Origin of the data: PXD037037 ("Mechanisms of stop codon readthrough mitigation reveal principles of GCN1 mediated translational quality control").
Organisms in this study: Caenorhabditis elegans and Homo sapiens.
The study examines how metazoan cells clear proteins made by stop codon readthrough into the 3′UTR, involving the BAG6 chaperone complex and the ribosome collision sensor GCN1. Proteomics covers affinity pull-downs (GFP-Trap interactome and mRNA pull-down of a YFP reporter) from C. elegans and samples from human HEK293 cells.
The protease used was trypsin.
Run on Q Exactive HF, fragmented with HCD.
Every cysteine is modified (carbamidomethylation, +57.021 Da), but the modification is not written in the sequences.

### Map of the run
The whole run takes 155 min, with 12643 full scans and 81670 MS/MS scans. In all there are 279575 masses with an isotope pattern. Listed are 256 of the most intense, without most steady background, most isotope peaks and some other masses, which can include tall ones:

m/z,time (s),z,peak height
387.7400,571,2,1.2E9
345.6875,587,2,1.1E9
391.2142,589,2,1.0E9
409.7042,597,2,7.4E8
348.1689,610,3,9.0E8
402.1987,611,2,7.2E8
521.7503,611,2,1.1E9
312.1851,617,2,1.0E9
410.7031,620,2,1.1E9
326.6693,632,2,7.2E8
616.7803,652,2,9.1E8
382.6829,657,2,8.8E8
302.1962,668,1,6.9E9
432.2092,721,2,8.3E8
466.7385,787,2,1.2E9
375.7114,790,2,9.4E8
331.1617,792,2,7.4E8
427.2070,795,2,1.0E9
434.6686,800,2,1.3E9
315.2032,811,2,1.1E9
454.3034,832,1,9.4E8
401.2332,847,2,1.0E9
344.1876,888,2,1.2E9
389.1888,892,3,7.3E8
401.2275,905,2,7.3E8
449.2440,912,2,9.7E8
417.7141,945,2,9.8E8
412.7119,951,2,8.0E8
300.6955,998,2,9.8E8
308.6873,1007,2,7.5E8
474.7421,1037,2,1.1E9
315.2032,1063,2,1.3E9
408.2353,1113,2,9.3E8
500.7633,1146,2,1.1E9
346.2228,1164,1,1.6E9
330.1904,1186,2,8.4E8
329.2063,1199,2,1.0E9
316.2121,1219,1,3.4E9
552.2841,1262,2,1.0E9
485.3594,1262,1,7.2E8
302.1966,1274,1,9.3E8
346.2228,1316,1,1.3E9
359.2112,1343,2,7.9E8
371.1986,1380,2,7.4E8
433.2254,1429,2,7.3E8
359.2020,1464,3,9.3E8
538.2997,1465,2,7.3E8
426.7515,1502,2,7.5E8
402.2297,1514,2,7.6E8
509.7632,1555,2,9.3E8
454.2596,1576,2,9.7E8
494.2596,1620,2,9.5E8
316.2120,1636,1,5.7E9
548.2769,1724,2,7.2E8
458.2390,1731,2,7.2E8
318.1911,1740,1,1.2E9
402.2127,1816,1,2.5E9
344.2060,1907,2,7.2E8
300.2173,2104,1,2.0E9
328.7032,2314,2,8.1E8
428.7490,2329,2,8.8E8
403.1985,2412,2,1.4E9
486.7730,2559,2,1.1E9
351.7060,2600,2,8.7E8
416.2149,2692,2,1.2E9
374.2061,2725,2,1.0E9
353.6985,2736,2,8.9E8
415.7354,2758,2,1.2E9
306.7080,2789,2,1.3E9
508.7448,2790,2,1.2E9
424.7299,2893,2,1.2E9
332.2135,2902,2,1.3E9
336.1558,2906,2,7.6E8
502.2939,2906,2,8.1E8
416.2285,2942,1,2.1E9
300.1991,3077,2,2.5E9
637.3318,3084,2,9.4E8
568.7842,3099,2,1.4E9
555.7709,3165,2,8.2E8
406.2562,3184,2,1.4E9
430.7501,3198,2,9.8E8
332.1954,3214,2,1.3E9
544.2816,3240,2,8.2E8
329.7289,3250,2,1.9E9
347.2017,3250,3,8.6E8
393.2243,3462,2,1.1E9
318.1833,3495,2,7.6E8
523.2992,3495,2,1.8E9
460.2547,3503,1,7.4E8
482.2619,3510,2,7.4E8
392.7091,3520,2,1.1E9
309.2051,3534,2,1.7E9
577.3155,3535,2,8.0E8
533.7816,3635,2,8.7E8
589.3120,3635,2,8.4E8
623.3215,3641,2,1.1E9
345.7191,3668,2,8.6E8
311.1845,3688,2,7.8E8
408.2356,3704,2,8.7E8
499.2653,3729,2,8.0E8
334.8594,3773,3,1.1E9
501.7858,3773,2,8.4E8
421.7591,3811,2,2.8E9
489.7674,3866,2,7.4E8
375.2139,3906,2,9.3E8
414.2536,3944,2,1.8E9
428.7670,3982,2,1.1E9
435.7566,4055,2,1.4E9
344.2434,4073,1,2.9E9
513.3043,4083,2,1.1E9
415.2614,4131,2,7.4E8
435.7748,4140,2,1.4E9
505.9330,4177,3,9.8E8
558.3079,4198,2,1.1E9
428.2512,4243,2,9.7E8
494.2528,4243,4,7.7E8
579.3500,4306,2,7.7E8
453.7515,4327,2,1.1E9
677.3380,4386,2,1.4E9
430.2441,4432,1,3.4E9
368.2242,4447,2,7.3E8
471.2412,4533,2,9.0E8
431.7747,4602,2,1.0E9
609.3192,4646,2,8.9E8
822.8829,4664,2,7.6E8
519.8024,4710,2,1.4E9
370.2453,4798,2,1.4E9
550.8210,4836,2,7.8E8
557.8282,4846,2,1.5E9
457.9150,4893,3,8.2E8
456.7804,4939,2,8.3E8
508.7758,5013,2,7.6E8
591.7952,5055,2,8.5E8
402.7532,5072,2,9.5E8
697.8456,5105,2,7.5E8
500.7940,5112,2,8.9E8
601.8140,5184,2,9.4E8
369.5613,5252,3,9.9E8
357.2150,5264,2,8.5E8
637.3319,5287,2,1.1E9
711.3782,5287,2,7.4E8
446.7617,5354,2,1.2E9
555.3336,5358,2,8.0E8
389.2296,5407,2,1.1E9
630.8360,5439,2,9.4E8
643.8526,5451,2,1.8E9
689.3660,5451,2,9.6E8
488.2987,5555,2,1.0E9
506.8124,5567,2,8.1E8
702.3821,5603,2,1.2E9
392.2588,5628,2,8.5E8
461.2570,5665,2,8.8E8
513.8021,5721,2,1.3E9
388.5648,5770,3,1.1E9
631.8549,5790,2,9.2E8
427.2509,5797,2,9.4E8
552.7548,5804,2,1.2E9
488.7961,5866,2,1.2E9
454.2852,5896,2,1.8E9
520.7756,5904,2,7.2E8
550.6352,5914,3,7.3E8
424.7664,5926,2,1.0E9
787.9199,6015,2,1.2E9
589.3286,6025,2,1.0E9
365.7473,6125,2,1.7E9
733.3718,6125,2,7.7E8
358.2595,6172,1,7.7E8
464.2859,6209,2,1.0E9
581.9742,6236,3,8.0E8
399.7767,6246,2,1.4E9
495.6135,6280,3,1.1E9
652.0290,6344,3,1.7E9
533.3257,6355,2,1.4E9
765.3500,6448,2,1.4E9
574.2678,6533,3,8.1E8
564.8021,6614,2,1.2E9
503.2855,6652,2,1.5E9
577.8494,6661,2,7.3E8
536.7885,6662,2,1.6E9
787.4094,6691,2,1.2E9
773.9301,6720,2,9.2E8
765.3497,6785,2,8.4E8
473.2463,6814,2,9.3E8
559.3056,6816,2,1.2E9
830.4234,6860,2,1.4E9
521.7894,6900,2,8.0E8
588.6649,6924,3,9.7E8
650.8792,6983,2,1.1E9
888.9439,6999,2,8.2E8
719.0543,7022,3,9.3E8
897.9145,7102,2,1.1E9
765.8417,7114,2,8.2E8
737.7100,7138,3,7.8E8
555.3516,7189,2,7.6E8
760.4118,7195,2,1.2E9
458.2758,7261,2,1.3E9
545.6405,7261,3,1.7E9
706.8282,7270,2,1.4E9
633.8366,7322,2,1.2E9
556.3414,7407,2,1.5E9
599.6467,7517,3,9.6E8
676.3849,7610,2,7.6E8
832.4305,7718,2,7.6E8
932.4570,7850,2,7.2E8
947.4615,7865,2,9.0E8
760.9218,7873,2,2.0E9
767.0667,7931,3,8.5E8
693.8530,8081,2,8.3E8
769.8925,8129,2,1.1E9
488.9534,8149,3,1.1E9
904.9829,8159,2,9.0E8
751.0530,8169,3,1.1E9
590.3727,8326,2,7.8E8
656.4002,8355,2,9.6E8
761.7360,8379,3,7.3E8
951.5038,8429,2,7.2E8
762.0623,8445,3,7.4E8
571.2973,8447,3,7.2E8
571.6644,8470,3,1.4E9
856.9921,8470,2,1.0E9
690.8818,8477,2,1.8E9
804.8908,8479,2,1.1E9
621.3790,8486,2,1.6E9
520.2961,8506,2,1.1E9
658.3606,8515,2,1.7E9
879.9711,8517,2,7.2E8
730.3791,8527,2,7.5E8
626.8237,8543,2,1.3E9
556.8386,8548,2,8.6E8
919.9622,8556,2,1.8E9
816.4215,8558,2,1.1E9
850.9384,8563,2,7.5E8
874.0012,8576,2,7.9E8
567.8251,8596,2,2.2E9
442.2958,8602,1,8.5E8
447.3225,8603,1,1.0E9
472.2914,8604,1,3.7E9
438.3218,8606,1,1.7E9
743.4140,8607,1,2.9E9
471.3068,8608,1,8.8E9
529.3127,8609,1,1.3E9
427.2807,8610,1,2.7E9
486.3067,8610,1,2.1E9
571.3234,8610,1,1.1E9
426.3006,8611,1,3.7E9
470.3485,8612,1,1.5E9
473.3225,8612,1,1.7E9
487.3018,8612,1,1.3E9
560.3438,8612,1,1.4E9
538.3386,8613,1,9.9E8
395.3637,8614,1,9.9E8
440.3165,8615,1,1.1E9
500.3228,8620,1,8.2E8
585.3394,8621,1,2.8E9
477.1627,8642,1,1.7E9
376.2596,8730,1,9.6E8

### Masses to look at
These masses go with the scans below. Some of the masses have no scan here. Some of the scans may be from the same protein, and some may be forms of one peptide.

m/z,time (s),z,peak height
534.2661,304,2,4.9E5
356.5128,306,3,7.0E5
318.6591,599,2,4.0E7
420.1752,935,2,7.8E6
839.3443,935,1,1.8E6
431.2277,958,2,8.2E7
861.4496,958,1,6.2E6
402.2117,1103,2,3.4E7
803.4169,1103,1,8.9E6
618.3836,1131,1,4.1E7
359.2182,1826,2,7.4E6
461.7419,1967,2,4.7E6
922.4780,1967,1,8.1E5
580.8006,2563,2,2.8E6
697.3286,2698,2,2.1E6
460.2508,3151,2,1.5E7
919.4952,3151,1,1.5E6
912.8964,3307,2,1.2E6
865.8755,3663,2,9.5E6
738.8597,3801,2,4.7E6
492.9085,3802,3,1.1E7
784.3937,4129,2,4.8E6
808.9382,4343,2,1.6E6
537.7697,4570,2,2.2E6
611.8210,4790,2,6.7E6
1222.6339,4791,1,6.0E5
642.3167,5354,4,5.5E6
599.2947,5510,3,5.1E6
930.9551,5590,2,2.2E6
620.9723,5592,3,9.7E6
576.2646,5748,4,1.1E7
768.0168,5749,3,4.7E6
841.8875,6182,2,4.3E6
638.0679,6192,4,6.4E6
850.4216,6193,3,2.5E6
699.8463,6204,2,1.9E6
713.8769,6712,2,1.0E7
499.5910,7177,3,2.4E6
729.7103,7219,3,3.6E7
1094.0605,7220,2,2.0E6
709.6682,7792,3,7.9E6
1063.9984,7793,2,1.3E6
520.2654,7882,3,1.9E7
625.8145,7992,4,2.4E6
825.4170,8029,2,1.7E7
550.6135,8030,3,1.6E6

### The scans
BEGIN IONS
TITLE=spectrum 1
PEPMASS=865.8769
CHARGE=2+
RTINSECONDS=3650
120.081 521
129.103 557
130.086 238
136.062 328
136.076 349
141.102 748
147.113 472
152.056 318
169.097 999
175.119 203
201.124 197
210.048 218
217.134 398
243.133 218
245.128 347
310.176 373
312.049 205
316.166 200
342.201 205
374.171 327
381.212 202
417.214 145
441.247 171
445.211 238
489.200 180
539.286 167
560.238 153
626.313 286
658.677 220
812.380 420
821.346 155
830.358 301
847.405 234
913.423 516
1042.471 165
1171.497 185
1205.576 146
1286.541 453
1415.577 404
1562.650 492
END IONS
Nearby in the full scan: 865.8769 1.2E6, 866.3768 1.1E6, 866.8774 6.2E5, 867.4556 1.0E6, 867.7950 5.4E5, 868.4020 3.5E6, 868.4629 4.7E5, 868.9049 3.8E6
Annotation: {"imm. F": 120.081, "y1-H2O+": 129.103, "y1-NH3+": 130.086, "imm. Y": 136.076, "a2+": 141.102, "y1+": 147.113, "b2+": 169.097, "int(PF-CO)": 217.134, "int(PF)": 245.128, "y2+": 310.176, "b3+": 316.166, "int(PFE)": 374.171, "y3+": 381.212, "a4+": 417.214, "b4+": 445.211, "int(PFED)": 489.200, "y5+": 539.286, "b5+": 560.238, "y6+": 626.313, "y8+": 812.380, "y15-H2O++": 821.346, "y15++": 830.358, "y9+": 913.423, "y10+": 1042.471, "y11+": 1171.497, "y12+": 1286.541, "y13+": 1415.577, "y14+": 1562.650}
ID: APFEDEETGESGTAYK
Est. probability: 0.99

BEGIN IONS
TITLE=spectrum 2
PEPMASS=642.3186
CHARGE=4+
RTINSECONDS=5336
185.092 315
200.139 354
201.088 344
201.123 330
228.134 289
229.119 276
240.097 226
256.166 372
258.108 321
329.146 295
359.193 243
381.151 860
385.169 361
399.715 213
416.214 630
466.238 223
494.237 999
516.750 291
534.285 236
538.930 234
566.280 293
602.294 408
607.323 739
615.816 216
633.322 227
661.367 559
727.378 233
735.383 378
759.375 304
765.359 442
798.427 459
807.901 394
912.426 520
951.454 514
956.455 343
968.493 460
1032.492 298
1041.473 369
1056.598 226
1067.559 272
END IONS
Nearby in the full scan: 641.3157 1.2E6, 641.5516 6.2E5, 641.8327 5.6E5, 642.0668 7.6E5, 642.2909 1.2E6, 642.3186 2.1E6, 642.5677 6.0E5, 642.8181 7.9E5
Annotation: {"int(PS)": 185.092, "int(AE)": 201.088, "int(SI)": 201.123, "int(EV)": 229.119, "b7-H2O++": 359.193, "b4+": 381.151, "y8++": 399.715, "b5+": 494.237, "y10++": 516.750, "y11-CH4SO++": 534.285, "y16+++": 538.930, "y11++": 566.280, "b6+": 607.323, "y12++": 615.816, "y7+": 661.367, "y15-CH4SO++": 727.378, "b7+": 735.383, "y15++": 759.375, "y8+": 798.427, "y16++": 807.901, "b9+": 951.454, "y10-CH4SO+": 968.493, "y10+": 1032.492, "y11-CH4SO+": 1067.559}
ID: DGAHIIQTDPSAEVVSM(+15.99)HGTSIGAR picked at isotope +1
Est. probability: 0.90

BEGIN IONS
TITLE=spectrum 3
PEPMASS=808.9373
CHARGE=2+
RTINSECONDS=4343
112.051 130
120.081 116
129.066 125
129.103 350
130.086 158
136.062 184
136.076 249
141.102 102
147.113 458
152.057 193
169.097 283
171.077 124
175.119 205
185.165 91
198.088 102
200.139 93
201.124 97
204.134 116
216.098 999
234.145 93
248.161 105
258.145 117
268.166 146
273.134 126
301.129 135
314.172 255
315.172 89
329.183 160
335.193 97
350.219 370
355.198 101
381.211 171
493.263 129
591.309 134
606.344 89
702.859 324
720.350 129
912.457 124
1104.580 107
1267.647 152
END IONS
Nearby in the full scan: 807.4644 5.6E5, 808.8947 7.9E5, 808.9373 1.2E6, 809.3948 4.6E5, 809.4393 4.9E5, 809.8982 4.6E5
Annotation: {"y1-H2O+": 129.103, "y1-NH3+": 130.086, "imm. Y": 136.076, "y1+": 147.113, "a2+": 185.165, "y2+": 248.161, "y3+": 335.193, "b3+": 350.219, "y5+": 493.263, "y6+": 606.344, "y13++": 702.859, "b8+": 912.457, "y11+": 1104.580, "y12+": 1267.647}
ID: LVHYQDGVVISASTK
Est. probability: 0.99

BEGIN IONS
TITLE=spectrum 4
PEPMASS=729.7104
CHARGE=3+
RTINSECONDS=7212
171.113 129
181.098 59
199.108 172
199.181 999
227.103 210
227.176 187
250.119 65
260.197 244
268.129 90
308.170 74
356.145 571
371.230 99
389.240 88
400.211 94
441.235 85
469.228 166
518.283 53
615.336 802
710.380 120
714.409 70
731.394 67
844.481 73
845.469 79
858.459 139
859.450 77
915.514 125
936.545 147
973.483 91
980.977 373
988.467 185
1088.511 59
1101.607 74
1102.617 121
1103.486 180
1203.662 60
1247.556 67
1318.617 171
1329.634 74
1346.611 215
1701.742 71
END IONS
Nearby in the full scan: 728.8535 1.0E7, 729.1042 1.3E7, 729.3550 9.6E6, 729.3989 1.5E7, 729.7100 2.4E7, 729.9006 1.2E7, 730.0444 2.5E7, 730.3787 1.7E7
Annotation: {"int(IG)": 171.113, "int(PE-CO)": 199.108, "a2+": 199.181, "int(PE)": 227.103, "b2+": 227.176, "y2+": 260.197, "y5++": 308.170, "int(PEE)": 356.145, "y3-H2O+": 371.230, "y3+": 389.240, "int(GWR)": 400.211, "int(PEEI)": 469.228, "y4+": 518.283, "y5+": 615.336, "y6+": 714.409, "y8+": 858.459, "b8+": 936.545, "y9+": 973.483, "y17++": 980.977, "y10+": 1088.511}
ID: LIGWRPVNYDDGSVPEEIK
Est. probability: 0.99

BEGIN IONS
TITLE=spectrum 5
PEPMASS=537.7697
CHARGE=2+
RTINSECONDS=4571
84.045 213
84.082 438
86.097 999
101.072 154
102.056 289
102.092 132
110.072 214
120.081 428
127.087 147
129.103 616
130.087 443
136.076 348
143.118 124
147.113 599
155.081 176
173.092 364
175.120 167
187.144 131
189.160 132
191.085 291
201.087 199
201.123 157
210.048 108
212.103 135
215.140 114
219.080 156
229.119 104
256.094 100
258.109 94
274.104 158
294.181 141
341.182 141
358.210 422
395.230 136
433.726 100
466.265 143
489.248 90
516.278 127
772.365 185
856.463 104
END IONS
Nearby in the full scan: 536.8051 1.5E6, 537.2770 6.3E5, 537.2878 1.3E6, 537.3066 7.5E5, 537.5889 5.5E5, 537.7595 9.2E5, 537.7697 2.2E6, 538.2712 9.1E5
Annotation: {"imm. K-NH3": 84.082, "imm. L/I": 86.097, "imm. F": 120.081, "y1-H2O+": 129.103, "y1-NH3+": 130.087, "imm. Y": 136.076, "y1+": 147.113, "b2-CH4SO+": 155.081, "int(AT)": 173.092, "a2+": 191.085, "b2+": 219.080, "y2+": 294.181, "y3+": 395.230, "y4+": 466.265, "y7+": 856.463}
ID: M(+15.99)ANYIATFK
Est. probability: 0.99

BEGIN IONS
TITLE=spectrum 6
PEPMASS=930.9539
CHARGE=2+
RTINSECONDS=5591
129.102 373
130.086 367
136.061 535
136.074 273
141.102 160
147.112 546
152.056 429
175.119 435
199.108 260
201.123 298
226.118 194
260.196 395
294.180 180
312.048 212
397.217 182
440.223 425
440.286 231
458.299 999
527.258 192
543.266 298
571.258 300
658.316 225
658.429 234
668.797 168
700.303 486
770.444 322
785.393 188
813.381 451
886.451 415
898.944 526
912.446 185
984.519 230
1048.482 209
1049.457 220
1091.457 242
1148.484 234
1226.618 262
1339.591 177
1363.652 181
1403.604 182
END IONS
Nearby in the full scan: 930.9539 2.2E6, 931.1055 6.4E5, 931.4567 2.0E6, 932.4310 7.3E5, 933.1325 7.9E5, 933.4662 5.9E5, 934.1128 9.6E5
Annotation: {"y1-H2O+": 129.102, "y1-NH3+": 130.086, "y1+": 147.112, "y2+": 260.196, "y4-H2O+": 440.286, "y4+": 458.299, "a6+": 543.266, "b6+": 571.258, "b7+": 700.303, "y8+": 770.444, "a8+": 785.393, "b8+": 813.381, "y10-CH4SO+": 984.519, "b10+": 1091.457, "b11+": 1148.484, "b14+": 1403.604}
ID: AFGSAHEIM(+15.99)MGPSAPTLK
Est. probability: 0.55
Runners-up: AFGSAHEIMM(+15.99)GPSAPTLK, probability 0.35
The site of the modification is ambiguous.

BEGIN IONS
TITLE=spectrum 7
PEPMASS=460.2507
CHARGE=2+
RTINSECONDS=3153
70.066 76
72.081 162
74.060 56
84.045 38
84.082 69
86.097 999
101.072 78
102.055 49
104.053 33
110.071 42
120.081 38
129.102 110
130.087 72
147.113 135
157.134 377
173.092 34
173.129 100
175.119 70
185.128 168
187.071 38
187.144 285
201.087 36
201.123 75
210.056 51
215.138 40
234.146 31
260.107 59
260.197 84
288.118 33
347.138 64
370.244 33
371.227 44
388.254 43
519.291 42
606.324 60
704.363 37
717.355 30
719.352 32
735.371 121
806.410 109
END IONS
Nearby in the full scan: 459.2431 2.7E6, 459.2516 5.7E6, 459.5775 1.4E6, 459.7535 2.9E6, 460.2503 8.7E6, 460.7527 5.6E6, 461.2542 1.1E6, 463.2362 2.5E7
Annotation: {"imm. E-H2O": 84.045, "imm. K-NH3": 84.082, "imm. L/I": 86.097, "imm. Q": 101.072, "imm. E": 102.055, "imm. M": 104.053, "y1-H2O+": 129.102, "y1-NH3+": 130.087, "y1+": 147.113, "a2+": 157.134, "int(AE-CO)": 173.092, "b2+": 185.128, "int(AE)": 201.087, "int(MQ)": 260.107, "y2+": 260.197, "int(AES)": 288.118, "int(SMQ)": 347.138, "y3-H2O+": 370.244, "y3-NH3+": 371.227, "y3+": 388.254, "y4+": 519.291, "y5+": 606.324, "y6-H2O+": 717.355, "y6+": 735.371, "y7+": 806.410}
ID: LAESMQLK
Est. probability: 0.99

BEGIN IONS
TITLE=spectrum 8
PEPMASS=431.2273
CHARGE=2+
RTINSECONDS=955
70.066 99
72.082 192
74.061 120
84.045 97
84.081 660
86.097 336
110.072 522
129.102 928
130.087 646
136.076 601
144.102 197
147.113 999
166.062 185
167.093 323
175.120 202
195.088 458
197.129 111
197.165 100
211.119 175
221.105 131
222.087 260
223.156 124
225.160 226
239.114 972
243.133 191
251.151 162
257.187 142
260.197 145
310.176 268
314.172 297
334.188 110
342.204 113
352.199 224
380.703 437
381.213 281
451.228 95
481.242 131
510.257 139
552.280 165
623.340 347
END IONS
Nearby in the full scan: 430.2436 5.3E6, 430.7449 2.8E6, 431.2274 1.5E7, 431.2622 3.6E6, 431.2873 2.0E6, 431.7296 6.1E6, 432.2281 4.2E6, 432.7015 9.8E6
Annotation: {"a1+": 74.061, "imm. E-H2O": 84.045, "imm. K-NH3": 84.081, "imm. L/I": 86.097, "imm. H": 110.072, "y1-H2O+": 129.102, "y1-NH3+": 130.087, "imm. Y": 136.076, "y1+": 147.113, "a2+": 211.119, "b2-H2O+": 221.105, "int(HI-CO)": 223.156, "b2+": 239.114, "int(IE)": 243.133, "int(HI)": 251.151, "y2+": 310.176, "int(IEA)": 314.172, "b3-H2O+": 334.188, "b3+": 352.199, "y6++": 380.703, "y3+": 381.213, "int(HIEA)": 451.228, "b4+": 481.242, "y4+": 510.257, "b5+": 552.280, "y5+": 623.340}
ID: THIEAYK
Est. probability: 0.99

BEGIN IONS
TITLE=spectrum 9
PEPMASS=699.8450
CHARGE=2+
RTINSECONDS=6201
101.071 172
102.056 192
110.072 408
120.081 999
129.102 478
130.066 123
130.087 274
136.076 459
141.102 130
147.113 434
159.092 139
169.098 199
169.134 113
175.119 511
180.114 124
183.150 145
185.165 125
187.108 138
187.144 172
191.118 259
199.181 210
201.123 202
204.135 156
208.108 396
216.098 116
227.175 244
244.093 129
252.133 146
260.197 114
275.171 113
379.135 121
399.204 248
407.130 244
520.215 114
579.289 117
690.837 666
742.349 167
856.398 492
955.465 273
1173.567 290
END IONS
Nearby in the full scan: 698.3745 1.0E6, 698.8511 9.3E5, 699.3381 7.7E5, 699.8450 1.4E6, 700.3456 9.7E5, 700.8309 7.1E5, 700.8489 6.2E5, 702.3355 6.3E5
Annotation: {"a1+": 101.071, "imm. E": 102.056, "imm. F": 120.081, "imm. Y": 136.076, "int(PA-CO)": 141.102, "int(PA)": 169.098, "y1+": 175.119, "b2-H2O+": 208.108, "y4+": 579.289, "precursor-H2O++": 690.837, "y5+": 742.349, "y6+": 856.398, "y7+": 955.465, "y9+": 1173.567}
ID: QPAFVNYEQFR
Est. probability: 0.99

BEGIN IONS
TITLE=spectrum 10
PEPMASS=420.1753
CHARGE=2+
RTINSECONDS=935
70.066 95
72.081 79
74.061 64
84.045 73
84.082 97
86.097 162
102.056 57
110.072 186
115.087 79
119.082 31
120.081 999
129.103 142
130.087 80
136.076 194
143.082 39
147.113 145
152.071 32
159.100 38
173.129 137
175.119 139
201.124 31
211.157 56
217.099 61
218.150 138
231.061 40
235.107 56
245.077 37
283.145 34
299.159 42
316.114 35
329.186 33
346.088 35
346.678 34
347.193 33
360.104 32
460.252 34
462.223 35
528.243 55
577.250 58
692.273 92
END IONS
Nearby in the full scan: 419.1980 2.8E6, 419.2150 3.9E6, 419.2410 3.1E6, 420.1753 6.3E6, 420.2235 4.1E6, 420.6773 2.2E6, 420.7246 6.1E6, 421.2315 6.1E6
Annotation: {"imm. E-H2O": 84.045, "imm. K-NH3": 84.082, "imm. E": 102.056, "imm. F": 120.081, "y1-H2O+": 129.103, "y1-NH3+": 130.087, "y1+": 147.113, "y2-NH3+": 201.124, "y2+": 218.150, "int(DD)": 231.061, "a2+": 235.107, "int(DE)": 245.077, "int(DEA)": 316.114, "y3-H2O+": 329.186, "int(DDD)": 346.088, "y3+": 347.193, "int(DDE)": 360.104, "y4+": 462.223, "y5+": 577.250, "y6+": 692.273}
ID: FDDDEAK
Est. probability: 0.99

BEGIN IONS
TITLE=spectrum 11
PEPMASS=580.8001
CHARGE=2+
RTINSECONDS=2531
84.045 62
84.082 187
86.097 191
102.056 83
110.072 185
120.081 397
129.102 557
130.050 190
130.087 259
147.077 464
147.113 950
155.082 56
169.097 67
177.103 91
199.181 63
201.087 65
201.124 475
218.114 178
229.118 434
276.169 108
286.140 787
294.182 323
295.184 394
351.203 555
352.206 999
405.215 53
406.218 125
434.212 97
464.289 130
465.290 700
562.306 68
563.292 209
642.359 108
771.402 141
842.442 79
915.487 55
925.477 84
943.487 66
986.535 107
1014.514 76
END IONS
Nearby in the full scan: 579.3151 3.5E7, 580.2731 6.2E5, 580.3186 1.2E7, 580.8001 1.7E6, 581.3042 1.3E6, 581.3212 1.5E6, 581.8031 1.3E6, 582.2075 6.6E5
Annotation: -
ID: unassigned

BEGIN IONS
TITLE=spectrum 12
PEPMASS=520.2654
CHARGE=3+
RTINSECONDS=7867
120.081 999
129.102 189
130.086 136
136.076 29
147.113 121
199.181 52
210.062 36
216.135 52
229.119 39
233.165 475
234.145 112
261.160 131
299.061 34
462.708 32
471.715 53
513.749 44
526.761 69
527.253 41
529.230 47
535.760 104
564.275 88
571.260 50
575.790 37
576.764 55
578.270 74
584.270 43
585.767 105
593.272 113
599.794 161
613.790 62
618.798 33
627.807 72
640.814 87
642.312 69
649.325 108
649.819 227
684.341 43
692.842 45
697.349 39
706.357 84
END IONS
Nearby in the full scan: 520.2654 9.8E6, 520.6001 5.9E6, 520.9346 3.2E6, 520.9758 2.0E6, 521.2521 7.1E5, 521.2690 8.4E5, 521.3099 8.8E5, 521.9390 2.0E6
Annotation: -
ID: no reliable match

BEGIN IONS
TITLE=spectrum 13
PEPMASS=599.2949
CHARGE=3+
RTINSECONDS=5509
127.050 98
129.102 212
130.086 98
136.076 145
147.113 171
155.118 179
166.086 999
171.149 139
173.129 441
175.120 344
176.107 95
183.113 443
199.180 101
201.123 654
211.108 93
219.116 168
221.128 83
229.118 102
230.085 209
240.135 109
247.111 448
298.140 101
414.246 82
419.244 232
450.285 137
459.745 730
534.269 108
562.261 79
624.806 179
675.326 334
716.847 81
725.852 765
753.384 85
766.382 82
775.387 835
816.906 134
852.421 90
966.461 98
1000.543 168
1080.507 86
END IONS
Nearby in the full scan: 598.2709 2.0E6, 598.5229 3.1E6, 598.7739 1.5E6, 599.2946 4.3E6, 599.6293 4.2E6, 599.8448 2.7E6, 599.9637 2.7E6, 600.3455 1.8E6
Annotation: {"int(VT-CO)": 173.129, "y1+": 175.120, "b2-CH4SO+": 183.113, "int(VT)": 201.123, "a2+": 219.116, "int(DL)": 229.118, "b2+": 247.111, "y3+": 419.244, "y7++": 459.745, "y4+": 534.269, "y11++": 624.806, "y12++": 675.326, "y13-H2O++": 716.847, "y13++": 725.852, "y14-H2O++": 766.382, "y14++": 775.387}
ID: VM(+15.99)VTTGGTDLRDDIMR
Est. probability: 0.99

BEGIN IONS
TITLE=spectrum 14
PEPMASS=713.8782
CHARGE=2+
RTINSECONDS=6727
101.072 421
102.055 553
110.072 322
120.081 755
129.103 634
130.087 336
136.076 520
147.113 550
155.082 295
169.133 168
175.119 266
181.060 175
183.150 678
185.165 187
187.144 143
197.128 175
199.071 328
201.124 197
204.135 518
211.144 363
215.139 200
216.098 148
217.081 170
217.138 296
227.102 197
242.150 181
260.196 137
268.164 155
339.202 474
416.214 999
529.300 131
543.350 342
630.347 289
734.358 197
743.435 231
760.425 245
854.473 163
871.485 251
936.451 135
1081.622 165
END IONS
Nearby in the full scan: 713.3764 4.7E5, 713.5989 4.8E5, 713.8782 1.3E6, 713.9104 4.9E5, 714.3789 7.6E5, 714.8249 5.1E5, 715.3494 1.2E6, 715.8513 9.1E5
Annotation: {"imm. Q": 101.072, "a1+": 102.055, "y1-H2O+": 129.103, "y1-NH3+": 130.087, "y1+": 147.113, "b2-H2O+": 199.071, "y2+": 204.135, "b2+": 217.081, "int(PIQ)": 339.202, "y4+": 416.214, "y5+": 529.300, "y6+": 630.347, "y7+": 743.435, "y8-NH3+": 854.473, "y8+": 871.485, "y10+": 1081.622}
ID: ESEPIQITLPDGK
Est. probability: 0.99

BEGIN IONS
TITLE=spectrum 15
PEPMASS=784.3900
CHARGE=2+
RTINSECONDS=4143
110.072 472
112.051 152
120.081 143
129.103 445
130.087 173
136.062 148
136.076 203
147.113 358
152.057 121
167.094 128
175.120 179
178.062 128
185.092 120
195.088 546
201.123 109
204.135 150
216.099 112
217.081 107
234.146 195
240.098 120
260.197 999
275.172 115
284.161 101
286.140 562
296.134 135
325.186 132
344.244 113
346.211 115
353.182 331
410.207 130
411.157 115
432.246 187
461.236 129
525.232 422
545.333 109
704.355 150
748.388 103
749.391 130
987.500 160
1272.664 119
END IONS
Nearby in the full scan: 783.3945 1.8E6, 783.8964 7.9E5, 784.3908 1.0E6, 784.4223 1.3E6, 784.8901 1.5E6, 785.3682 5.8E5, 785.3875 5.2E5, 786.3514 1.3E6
Annotation: {"imm. H": 110.072, "y1-H2O+": 129.103, "y1-NH3+": 130.087, "y1+": 147.113, "a2+": 167.094, "b2+": 195.088, "y2+": 204.135, "y3+": 275.172, "int(DAV)": 286.140, "b3+": 296.134, "y4+": 346.211, "b4+": 411.157, "y5+": 461.236, "y10+": 987.500, "y13+": 1272.664}
ID: GHTDAVNDIAIDAAGK
Est. probability: 0.99

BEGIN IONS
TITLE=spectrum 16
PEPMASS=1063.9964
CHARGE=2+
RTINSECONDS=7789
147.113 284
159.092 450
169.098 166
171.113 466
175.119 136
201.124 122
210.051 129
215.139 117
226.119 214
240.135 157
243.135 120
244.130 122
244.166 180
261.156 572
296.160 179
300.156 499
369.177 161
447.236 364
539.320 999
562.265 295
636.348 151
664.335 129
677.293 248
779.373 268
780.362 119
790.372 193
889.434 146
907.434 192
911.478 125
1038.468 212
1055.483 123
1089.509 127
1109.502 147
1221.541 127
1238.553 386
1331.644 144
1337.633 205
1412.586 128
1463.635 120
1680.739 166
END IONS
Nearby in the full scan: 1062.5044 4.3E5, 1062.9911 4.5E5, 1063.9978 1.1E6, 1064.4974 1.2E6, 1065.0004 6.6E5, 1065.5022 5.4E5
Annotation: {"y1+": 147.113, "imm. W": 159.092, "b2+": 171.113, "int(EL-CO)": 215.139, "int(EL)": 243.135, "y2-NH3+": 244.130, "y2+": 261.156, "b3+": 300.156, "y3+": 447.236, "y4+": 562.265, "a6+": 636.348, "b6+": 664.335, "y5+": 677.293, "b7+": 779.373, "y6+": 790.372, "y7+": 889.434, "b8+": 907.434, "b9+": 1038.468, "precursor-NH3++": 1055.483, "y9+": 1089.509, "b10+": 1109.502, "b11-NH3+": 1221.541, "b11+": 1238.553, "b12+": 1337.633, "y12+": 1463.635, "b15+": 1680.739}
ID: AVELNHDQMAEVLDDWNK
Est. probability: 0.99

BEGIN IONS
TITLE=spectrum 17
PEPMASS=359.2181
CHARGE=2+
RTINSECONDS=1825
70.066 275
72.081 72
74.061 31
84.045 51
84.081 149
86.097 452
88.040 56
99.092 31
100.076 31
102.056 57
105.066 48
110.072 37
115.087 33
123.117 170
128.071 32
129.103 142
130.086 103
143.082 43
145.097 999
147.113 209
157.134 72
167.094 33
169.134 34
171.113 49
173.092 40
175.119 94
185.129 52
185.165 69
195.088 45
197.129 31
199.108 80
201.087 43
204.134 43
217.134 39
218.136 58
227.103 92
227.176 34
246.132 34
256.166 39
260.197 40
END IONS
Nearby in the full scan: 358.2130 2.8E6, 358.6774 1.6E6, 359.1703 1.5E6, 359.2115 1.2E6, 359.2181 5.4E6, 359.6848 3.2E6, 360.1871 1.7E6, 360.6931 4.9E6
Annotation: -
ID: not identified

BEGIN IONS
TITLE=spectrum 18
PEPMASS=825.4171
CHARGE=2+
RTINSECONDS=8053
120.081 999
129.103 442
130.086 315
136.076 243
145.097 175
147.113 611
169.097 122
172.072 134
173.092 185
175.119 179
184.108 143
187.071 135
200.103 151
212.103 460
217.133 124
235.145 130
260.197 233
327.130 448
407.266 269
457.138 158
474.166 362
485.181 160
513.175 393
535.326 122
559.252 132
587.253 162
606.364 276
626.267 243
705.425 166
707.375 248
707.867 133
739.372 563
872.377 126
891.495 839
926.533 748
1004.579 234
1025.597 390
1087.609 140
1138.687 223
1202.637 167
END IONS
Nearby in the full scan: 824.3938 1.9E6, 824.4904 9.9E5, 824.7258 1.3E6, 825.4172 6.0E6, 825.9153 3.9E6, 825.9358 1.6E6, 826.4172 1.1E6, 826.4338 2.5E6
Annotation: {"imm. F": 120.081, "y1-H2O+": 129.103, "y1-NH3+": 130.086, "a2+": 145.097, "y1+": 147.113, "b2+": 173.092, "int(PN-CO)": 184.108, "int(GE)": 187.071, "int(AQ)": 200.103, "int(PN)": 212.103, "y2+": 260.197, "int(PND)": 327.130, "y3+": 407.266, "int(PNDM(+15.99))": 474.166, "y4+": 535.326, "int(PNDM(+15.99)I)": 587.253, "y5+": 606.364, "y6+": 705.425, "y13-CH4SO++": 707.375, "y13++": 739.372, "y8+": 891.495, "y9+": 1004.579, "y10-CH4SO+": 1087.609, "y11-CH4SO+": 1202.637}
ID: ATPNDM(+15.99)IGEVAQFIK
Est. probability: 0.99

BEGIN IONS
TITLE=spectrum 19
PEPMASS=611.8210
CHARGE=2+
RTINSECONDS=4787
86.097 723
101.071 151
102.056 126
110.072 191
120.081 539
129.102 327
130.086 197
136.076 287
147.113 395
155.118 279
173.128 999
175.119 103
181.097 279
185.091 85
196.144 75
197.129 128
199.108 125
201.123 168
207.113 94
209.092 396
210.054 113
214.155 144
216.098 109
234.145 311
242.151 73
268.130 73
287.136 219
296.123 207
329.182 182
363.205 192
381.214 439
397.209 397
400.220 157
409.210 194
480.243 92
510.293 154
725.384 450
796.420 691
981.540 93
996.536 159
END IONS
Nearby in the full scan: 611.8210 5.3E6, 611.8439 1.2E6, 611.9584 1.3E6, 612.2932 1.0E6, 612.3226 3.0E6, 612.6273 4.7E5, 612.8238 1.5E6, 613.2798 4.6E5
Annotation: {"imm. L/I": 86.097, "imm. Q": 101.071, "a1+": 102.056, "y1-H2O+": 129.102, "y1-NH3+": 130.086, "imm. Y": 136.076, "y1+": 147.113, "int(SI-CO)": 173.128, "int(PS)": 185.091, "a2+": 199.108, "int(SI)": 201.123, "b2-H2O+": 209.092, "int(QL-CO)": 214.155, "int(SQ)": 216.098, "y2+": 234.145, "int(QL)": 242.151, "int(ASQ)": 287.136, "b3-H2O+": 296.123, "int(SQL)": 329.182, "y3+": 397.209, "int(IASQ)": 400.220, "b4-H2O+": 409.210, "b5-H2O+": 480.243, "y4+": 510.293, "y6+": 725.384, "y7+": 796.420, "y9+": 996.536}
ID: EPSIASQLYSK
Est. probability: 0.99

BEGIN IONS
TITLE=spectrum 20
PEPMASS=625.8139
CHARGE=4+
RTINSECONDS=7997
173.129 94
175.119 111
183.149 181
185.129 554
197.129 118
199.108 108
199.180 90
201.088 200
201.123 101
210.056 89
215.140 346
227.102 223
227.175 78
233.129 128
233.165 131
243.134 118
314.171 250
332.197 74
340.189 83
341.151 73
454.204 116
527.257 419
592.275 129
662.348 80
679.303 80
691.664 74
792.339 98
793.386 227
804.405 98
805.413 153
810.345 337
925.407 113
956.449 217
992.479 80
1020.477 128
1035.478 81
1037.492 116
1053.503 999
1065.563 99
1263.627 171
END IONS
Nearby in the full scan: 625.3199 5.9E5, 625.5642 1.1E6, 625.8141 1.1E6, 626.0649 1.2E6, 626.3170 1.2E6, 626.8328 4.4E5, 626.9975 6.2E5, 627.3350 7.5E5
Annotation: {"b2+": 185.129, "int(PE-CO)": 199.108, "int(AE)": 201.088, "int(EI-CO)": 215.140, "int(PE)": 227.102, "int(EI)": 243.134, "b3+": 314.171, "int(EIP)": 340.189, "y8++": 527.257, "int(PELHD)": 592.275, "y5+": 662.348, "int(PELHDS)": 679.303, "y17+++": 691.664, "y6+": 793.386, "y7+": 956.449, "y8+": 1053.503, "y10+": 1263.627}
ID: LAEIPELHDSMPLPYMTREEK picked at isotope +1
Est. probability: 0.90

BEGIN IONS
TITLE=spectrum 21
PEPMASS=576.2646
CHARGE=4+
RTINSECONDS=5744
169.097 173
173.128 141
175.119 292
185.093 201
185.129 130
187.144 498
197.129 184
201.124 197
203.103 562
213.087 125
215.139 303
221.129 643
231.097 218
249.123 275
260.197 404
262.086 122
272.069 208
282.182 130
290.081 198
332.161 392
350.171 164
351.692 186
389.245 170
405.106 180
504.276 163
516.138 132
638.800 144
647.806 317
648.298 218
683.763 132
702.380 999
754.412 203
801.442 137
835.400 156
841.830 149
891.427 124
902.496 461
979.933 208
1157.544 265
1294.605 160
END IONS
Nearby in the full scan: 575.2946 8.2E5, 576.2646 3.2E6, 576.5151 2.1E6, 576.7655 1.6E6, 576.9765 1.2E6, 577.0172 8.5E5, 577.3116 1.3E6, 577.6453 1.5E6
Annotation: {"a2+": 187.144, "b2-H2O+": 197.129, "b2+": 215.139, "y2+": 260.197, "int(CED)": 405.106, "y11-H2O++": 638.800, "y11++": 647.806, "y6+": 754.412, "y14++": 835.400, "y16++": 979.933, "y10+": 1157.544, "y11+": 1294.605}
ID: ITECEDFLHSNSDHLDELK
Est. probability: 0.99
Probably co-isolated: TFTVPTDTLR [z=2] - y1+ 175.119, b2+ 249.123, b3+ 350.171, y4+ 504.276, y6+ 702.380, y8+ 902.496

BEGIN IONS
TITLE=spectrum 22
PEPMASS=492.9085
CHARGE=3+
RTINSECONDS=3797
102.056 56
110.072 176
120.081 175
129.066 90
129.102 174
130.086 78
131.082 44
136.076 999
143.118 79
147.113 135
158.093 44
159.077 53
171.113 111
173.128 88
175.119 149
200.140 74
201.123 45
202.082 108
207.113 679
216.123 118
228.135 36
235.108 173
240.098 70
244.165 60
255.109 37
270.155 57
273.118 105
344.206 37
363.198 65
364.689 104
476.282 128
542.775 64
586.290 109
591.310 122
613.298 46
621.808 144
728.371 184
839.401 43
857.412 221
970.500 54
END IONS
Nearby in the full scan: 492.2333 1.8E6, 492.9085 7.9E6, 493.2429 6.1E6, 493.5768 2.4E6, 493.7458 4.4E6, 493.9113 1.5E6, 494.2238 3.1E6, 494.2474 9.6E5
Annotation: {"imm. E": 102.056, "imm. H": 110.072, "int(AS-CO)": 131.082, "imm. Y": 136.076, "y1-NH3+": 158.093, "int(AS)": 159.077, "int(IS-CO)": 173.128, "y1+": 175.119, "int(NI-CO)": 200.140, "int(IS)": 201.123, "int(SN)": 202.082, "a2+": 207.113, "int(NI)": 228.135, "b2+": 235.108, "int(ASN-H2O)": 255.109, "int(ASN)": 273.118, "y3+": 363.198, "y6++": 364.689, "y4+": 476.282, "y9++": 542.775, "y10++": 586.290, "y5+": 591.310, "y11-NH3++": 613.298, "y11++": 621.808, "y6+": 728.371, "y7-H2O+": 839.401, "y7+": 857.412, "y8+": 970.500}
ID: AYASNIEHDISTR
Est. probability: 0.99

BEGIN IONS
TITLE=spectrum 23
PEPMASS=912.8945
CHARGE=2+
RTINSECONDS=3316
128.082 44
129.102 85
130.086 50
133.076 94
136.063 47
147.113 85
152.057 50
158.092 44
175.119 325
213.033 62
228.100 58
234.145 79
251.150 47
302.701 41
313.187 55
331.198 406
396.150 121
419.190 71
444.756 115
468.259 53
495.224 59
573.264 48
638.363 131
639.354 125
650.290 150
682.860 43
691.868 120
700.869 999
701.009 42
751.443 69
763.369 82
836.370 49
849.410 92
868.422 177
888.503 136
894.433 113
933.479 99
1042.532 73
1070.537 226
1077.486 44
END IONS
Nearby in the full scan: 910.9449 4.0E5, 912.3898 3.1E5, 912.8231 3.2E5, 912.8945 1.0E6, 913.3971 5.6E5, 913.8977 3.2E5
Annotation: -
ID: unknown

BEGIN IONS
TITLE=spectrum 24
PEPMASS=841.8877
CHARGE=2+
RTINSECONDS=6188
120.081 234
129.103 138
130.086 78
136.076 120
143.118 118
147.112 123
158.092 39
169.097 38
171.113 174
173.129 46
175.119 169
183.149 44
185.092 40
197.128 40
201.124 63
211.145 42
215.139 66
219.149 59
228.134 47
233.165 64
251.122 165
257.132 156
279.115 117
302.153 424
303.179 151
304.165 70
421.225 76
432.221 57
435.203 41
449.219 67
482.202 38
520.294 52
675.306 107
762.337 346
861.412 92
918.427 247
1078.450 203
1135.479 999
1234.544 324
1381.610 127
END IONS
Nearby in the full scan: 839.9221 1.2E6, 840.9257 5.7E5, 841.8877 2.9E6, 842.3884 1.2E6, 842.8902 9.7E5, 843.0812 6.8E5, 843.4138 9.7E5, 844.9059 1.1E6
Annotation: {"imm. F": 120.081, "a2+": 143.118, "y1-NH3+": 158.092, "b2+": 171.113, "y1+": 175.119, "int(MF-CO)": 251.122, "int(MF)": 279.115, "b3+": 302.153, "y3+": 303.179, "int(FVG)": 304.165, "a4+": 421.225, "y4+": 432.221, "int(MFVG)": 435.203, "b4+": 449.219, "y7+": 675.306, "y8+": 762.337, "y9+": 861.412, "y10+": 918.427, "y11+": 1078.450, "y12+": 1135.479, "y13+": 1234.544, "y14+": 1381.610}
ID: GIMFVGCGVSGGEEGAR
Est. probability: 0.99

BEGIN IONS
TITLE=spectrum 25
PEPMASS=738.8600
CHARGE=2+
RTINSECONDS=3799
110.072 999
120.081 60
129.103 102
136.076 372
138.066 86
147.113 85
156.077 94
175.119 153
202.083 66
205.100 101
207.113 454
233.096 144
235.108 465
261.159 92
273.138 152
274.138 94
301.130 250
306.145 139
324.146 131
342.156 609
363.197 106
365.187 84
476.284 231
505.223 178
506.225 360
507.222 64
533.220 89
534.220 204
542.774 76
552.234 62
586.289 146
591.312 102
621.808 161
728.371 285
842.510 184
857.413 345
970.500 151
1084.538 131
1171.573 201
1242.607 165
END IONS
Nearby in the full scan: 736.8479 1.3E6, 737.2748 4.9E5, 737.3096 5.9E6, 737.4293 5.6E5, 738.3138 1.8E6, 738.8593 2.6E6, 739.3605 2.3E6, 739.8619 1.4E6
The same neutral mass as scan 22, in a different charge state and at about the same time. The peaks in common include that scan's y4+, y5+, y6+, y7+, y8+, y9++, y10++ and y11++.
Annotation: {"imm. H": 110.072, "imm. Y": 136.076, "y1+": 175.119, "int(SN)": 202.083, "a2+": 207.113, "b2+": 235.108, "b3+": 306.145, "y3+": 363.197, "y4+": 476.284, "b5+": 507.222, "y9++": 542.774, "y10++": 586.289, "y5+": 591.312, "y11++": 621.808, "y6+": 728.371, "y7+": 857.413, "y8+": 970.500, "y9+": 1084.538, "y10+": 1171.573, "y11+": 1242.607}
ID: AYASNIEHDISTR
Est. probability: 0.99

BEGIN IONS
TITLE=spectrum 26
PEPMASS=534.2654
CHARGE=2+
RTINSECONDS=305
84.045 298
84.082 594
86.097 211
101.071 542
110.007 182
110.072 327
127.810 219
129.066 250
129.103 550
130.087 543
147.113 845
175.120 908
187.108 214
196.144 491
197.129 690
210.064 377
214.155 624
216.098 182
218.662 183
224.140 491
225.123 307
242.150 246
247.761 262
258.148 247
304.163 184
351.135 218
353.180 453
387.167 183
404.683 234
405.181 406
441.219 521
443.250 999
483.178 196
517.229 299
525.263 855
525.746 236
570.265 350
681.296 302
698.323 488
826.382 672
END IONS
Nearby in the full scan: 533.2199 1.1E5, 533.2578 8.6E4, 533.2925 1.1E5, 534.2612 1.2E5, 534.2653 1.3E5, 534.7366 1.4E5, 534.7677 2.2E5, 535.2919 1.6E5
Annotation: {"imm. E-H2O": 84.045, "imm. L/I": 86.097, "a1+": 101.071, "imm. H": 110.072, "y1+": 175.120, "a2+": 214.155, "b2-H2O+": 224.140, "b2-NH3+": 225.123, "b2+": 242.150, "y2+": 304.163, "b3-NH3+": 353.180, "y6-NH3++": 405.181, "y3+": 441.219, "precursor-H2O++": 525.263, "y4+": 570.265, "y5-NH3+": 681.296, "y5+": 698.323, "y6+": 826.382}
ID: QLQQEHER
Est. probability: 0.99

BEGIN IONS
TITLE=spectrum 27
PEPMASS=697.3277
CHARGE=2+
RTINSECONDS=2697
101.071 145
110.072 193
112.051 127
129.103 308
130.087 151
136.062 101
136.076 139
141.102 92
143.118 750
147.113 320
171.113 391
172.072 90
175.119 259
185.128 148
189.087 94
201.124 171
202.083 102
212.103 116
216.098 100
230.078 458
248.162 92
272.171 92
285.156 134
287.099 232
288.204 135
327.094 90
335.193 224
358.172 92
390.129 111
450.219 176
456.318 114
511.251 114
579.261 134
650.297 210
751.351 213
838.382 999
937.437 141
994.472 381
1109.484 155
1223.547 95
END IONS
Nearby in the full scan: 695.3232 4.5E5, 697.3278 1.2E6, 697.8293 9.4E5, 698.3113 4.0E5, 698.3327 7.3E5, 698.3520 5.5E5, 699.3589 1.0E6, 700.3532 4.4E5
Annotation: {"y1-H2O+": 129.103, "y1-NH3+": 130.087, "a2+": 143.118, "y1+": 147.113, "b2+": 171.113, "int(ST)": 189.087, "int(ND-CO)": 202.083, "int(ND)": 230.078, "y2+": 248.162, "b3+": 285.156, "int(NDG)": 287.099, "y3+": 335.193, "y4+": 450.219, "y5+": 579.261, "y6+": 650.297, "y7+": 751.351, "y8+": 838.382, "y9+": 937.437, "y10+": 994.472, "y11+": 1109.484, "y12+": 1223.547}
ID: GLNDGVSTAEDSTK
Est. probability: 0.99

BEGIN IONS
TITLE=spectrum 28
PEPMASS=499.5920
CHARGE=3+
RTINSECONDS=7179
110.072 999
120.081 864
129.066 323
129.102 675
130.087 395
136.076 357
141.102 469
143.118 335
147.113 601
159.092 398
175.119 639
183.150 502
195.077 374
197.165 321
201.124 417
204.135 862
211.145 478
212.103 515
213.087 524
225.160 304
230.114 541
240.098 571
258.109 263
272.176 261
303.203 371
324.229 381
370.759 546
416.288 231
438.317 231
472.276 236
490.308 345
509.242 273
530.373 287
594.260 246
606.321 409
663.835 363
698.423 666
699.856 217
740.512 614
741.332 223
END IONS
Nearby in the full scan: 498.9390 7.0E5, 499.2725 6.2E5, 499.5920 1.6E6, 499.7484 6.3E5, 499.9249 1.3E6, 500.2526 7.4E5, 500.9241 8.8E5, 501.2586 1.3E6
Annotation: {"imm. F": 120.081, "imm. Y": 136.076, "a2+": 143.118, "imm. W": 159.092, "y1+": 175.119, "y9++": 606.321, "y10++": 663.835}
ID: VADWIGVDRFYR
Est. probability: 0.75
Runners-up: SLLFSKDDSSNVGK, probability 0.05; another sequence or form, probability 0.20
Another sequence also explains some of the peaks.

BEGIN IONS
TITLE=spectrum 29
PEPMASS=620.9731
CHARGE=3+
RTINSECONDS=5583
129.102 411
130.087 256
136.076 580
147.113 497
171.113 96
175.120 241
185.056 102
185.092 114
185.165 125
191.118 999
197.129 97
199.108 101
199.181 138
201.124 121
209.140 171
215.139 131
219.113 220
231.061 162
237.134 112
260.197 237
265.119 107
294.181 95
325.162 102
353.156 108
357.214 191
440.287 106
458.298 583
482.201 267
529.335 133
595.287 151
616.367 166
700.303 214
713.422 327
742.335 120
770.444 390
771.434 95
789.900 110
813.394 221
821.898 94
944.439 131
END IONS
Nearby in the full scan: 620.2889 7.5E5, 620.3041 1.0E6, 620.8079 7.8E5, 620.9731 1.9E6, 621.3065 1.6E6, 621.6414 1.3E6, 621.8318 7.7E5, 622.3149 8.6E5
Annotation: {"y1-H2O+": 129.102, "y1-NH3+": 130.087, "y1+": 147.113, "int(PT-CO)": 171.113, "int(PS)": 185.092, "a2+": 191.118, "int(TL-H2O)": 197.129, "int(PT)": 199.108, "int(TL)": 215.139, "b2+": 219.113, "y2+": 260.197, "int(GSAH)": 353.156, "y7++": 357.214, "y4-H2O+": 440.287, "y4+": 458.298, "y5+": 529.335, "y6+": 616.367, "b7+": 700.303, "y7+": 713.422, "y8+": 770.444, "y16-CH4SO++": 789.900, "b8+": 813.394, "y16++": 821.898, "b9+": 944.439}
ID: AFGSAHEIMM(+15.99)GPSAPTLK
Est. probability: 0.85
Runners-up: AFGSAHEIM(+15.99)MGPSAPTLK, probability 0.10
The site of the modification is ambiguous.

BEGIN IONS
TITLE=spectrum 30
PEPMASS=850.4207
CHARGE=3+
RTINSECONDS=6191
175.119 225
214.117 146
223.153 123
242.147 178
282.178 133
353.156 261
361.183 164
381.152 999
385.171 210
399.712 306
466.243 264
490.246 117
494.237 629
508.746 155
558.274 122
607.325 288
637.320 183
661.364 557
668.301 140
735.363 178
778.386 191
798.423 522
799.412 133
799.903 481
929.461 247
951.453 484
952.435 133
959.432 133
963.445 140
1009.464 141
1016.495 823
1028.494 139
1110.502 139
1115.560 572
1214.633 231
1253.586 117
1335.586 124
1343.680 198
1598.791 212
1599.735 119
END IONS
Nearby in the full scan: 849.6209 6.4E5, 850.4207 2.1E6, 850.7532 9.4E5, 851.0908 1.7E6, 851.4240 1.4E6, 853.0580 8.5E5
Annotation: {"y1+": 175.119, "a4+": 353.156, "b4+": 381.152, "int(PSAE)": 385.171, "y8++": 399.712, "a5+": 466.243, "b5+": 494.237, "y10++": 508.746, "b6+": 607.325, "y7+": 661.364, "y8+": 798.423, "y16++": 799.903, "y9+": 929.461, "b9+": 951.453, "y19-NH3++": 963.445, "y10+": 1016.495, "y11+": 1115.560, "y12+": 1214.633, "y13+": 1343.680, "y16+": 1598.791}
ID: DGAHIIQTDPSAEVVSMHGTSIGAR
Est. probability: 0.99

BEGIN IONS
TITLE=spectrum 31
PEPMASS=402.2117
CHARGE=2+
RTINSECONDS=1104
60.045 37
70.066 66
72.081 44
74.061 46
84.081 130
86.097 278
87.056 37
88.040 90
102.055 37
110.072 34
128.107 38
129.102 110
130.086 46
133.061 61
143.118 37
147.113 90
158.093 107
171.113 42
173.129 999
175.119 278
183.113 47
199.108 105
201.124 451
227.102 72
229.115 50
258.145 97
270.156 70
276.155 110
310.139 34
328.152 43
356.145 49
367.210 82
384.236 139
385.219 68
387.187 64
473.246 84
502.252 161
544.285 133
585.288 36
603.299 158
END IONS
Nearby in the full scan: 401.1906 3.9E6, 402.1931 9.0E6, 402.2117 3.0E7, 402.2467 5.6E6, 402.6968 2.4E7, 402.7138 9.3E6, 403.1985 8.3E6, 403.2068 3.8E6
Annotation: {"a1+": 60.045, "imm. P": 70.066, "imm. T": 74.061, "imm. K-NH3": 84.081, "imm. L/I": 86.097, "imm. E": 102.055, "y1-H2O+": 129.102, "y1-NH3+": 130.086, "y1+": 147.113, "int(TP-CO)": 171.113, "a2+": 173.129, "b2-H2O+": 183.113, "int(TP)": 199.108, "b2+": 201.124, "int(PE)": 227.102, "y2-H2O+": 258.145, "y2+": 276.155, "int(TPE-H2O)": 310.139, "int(TPE)": 328.152, "int(PEE)": 356.145, "y3-H2O+": 387.187, "y4+": 502.252, "y5-H2O+": 585.288, "y5+": 603.299}
ID: SITPEEK
Est. probability: 0.95

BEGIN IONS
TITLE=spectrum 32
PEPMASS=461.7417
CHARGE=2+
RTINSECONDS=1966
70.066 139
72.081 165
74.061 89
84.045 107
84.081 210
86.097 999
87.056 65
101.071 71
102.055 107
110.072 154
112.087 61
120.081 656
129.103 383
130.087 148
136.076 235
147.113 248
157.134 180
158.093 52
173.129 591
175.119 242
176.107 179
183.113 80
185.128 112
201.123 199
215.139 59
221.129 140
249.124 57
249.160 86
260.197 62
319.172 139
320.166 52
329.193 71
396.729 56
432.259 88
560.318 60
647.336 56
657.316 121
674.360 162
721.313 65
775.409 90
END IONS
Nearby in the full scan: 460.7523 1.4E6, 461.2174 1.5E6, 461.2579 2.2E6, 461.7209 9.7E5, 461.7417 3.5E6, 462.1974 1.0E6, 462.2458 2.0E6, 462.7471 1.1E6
Annotation: {"imm. T": 74.061, "imm. Q-NH3": 84.045, "imm. L/I": 86.097, "imm. N": 87.056, "imm. Q": 101.071, "imm. R-NH3": 112.087, "imm. F": 120.081, "y1-NH3+": 158.093, "y1+": 175.119, "a2+": 221.129, "b2+": 249.124, "y3+": 319.172, "y4+": 432.259, "y5+": 560.318, "y6+": 674.360, "y7+": 775.409}
ID: FTNQLGSR
Est. probability: 0.99

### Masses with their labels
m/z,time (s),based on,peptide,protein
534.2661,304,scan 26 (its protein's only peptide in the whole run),QLQQEHER,Uncharacterized protein (Q94313) (rests on one peptide)
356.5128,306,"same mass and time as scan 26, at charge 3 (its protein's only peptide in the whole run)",QLQQEHER,Uncharacterized protein (Q94313) (rests on one peptide)
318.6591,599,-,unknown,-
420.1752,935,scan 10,FDDDEAK,tars-1
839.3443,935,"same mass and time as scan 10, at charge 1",FDDDEAK,tars-1
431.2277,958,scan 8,THIEAYK,far-1
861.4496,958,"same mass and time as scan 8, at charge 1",THIEAYK,far-1
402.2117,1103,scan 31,SITPEEK,far-1
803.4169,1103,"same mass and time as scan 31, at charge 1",SITPEEK,far-1
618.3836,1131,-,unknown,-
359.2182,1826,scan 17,unknown,-
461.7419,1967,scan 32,FTNQLGSR,grd-14
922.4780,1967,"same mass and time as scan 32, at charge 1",FTNQLGSR,grd-14
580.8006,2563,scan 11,unknown,-
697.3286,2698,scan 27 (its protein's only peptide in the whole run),GLNDGVSTAEDSTK,dph-2 (rests on one peptide)
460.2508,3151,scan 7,LAESMQLK,pas-6
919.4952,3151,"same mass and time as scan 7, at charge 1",LAESMQLK,pas-6
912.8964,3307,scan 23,unknown,-
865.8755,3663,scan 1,APFEDEETGESGTAYK,eif-3.D
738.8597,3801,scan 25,AYASNIEHDISTR,nkb-3
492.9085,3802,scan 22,AYASNIEHDISTR,nkb-3
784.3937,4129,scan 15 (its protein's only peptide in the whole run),GHTDAVNDIAIDAAGK,lis-1 (rests on one peptide)
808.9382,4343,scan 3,LVHYQDGVVISASTK,mrpl-18
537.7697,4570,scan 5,M(+15.99)ANYIATFK,ent-2
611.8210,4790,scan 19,EPSIASQLYSK,mrpl-18
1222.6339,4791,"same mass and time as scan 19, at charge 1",EPSIASQLYSK,mrpl-18
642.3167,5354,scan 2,DGAHIIQTDPSAEVVSM(+15.99)HGTSIGAR picked at isotope +1,pas-6
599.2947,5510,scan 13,VM(+15.99)VTTGGTDLRDDIMR,cgh-1
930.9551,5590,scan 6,AFGSAHEIM(+15.99)MGPSAPTLK (site uncertain),grd-14
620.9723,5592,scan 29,AFGSAHEIMM(+15.99)GPSAPTLK (site uncertain),grd-14
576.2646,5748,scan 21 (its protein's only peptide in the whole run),ITECEDFLHSNSDHLDELK,Sas10 C-terminal domain-containing protein (Q22046) (rests on one peptide)
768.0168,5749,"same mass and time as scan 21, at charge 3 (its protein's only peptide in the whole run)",ITECEDFLHSNSDHLDELK,Sas10 C-terminal domain-containing protein (Q22046) (rests on one peptide)
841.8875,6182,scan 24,GIMFVGCGVSGGEEGAR,T25B9.9
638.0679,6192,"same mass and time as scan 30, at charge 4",DGAHIIQTDPSAEVVSMHGTSIGAR,pas-6
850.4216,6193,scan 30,DGAHIIQTDPSAEVVSMHGTSIGAR,pas-6
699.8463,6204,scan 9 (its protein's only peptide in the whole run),QPAFVNYEQFR,lcmt-1 (rests on one peptide)
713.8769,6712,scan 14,ESEPIQITLPDGK,tars-1
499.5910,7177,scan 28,VADWIGVDRFYR (uncertain),"eif-3.D, if the peptide is right"
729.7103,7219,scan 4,LIGWRPVNYDDGSVPEEIK,nkb-3
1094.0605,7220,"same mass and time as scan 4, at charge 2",LIGWRPVNYDDGSVPEEIK,nkb-3
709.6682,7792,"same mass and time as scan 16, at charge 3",AVELNHDQMAEVLDDWNK,T25B9.9
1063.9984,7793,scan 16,AVELNHDQMAEVLDDWNK,T25B9.9
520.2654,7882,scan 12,unknown,-
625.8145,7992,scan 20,LAEIPELHDSMPLPYMTREEK picked at isotope +1,acox-1.1
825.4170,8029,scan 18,ATPNDM(+15.99)IGEVAQFIK,TransThyretin-Related family domain (O61522)
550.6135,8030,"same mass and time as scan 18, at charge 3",ATPNDM(+15.99)IGEVAQFIK,TransThyretin-Related family domain (O61522)

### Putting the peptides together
- Scans 2, 7 and 30: 2 peptides of Proteasome subunit alpha type-1 (pas-6, O44156). These scans cover residues 108-115 and 140-164 of its 260 residues.
- Scans 3 and 19: 2 peptides of Large ribosomal subunit protein uL18m (mrpl-18, P34378). These scans cover residues 57-82 of its 170 residues.
- Scans 4, 22 and 25: 2 peptides of Probable sodium/potassium-transporting ATPase subunit beta-3 (nkb-3, Q9XUY5). These scans cover residues 195-213 and 284-296 of its 317 residues.
- Scans 6, 29 and 32: 2 peptides of GRounDhog (Hedgehog-like family) (grd-14, O02153). These scans cover residues 63-70 and 74-91 of its 154 residues.
- Scans 8 and 31: 2 peptides of Fatty-acid and retinol-binding protein 1 (far-1, P34382). These scans cover residues 48-54 and 141-147 of its 182 residues.
- Scans 10 and 14: 2 peptides of Threonine--tRNA ligase, cytoplasmic (tars-1, P52709). These scans cover residues 78-90 and 143-149 of its 725 residues.
- Scans 16 and 24: 2 peptides of 6-phosphogluconate dehydrogenase, decarboxylating (T25B9.9, Q17761). These scans cover residues 120-136 and 207-224 of its 484 residues.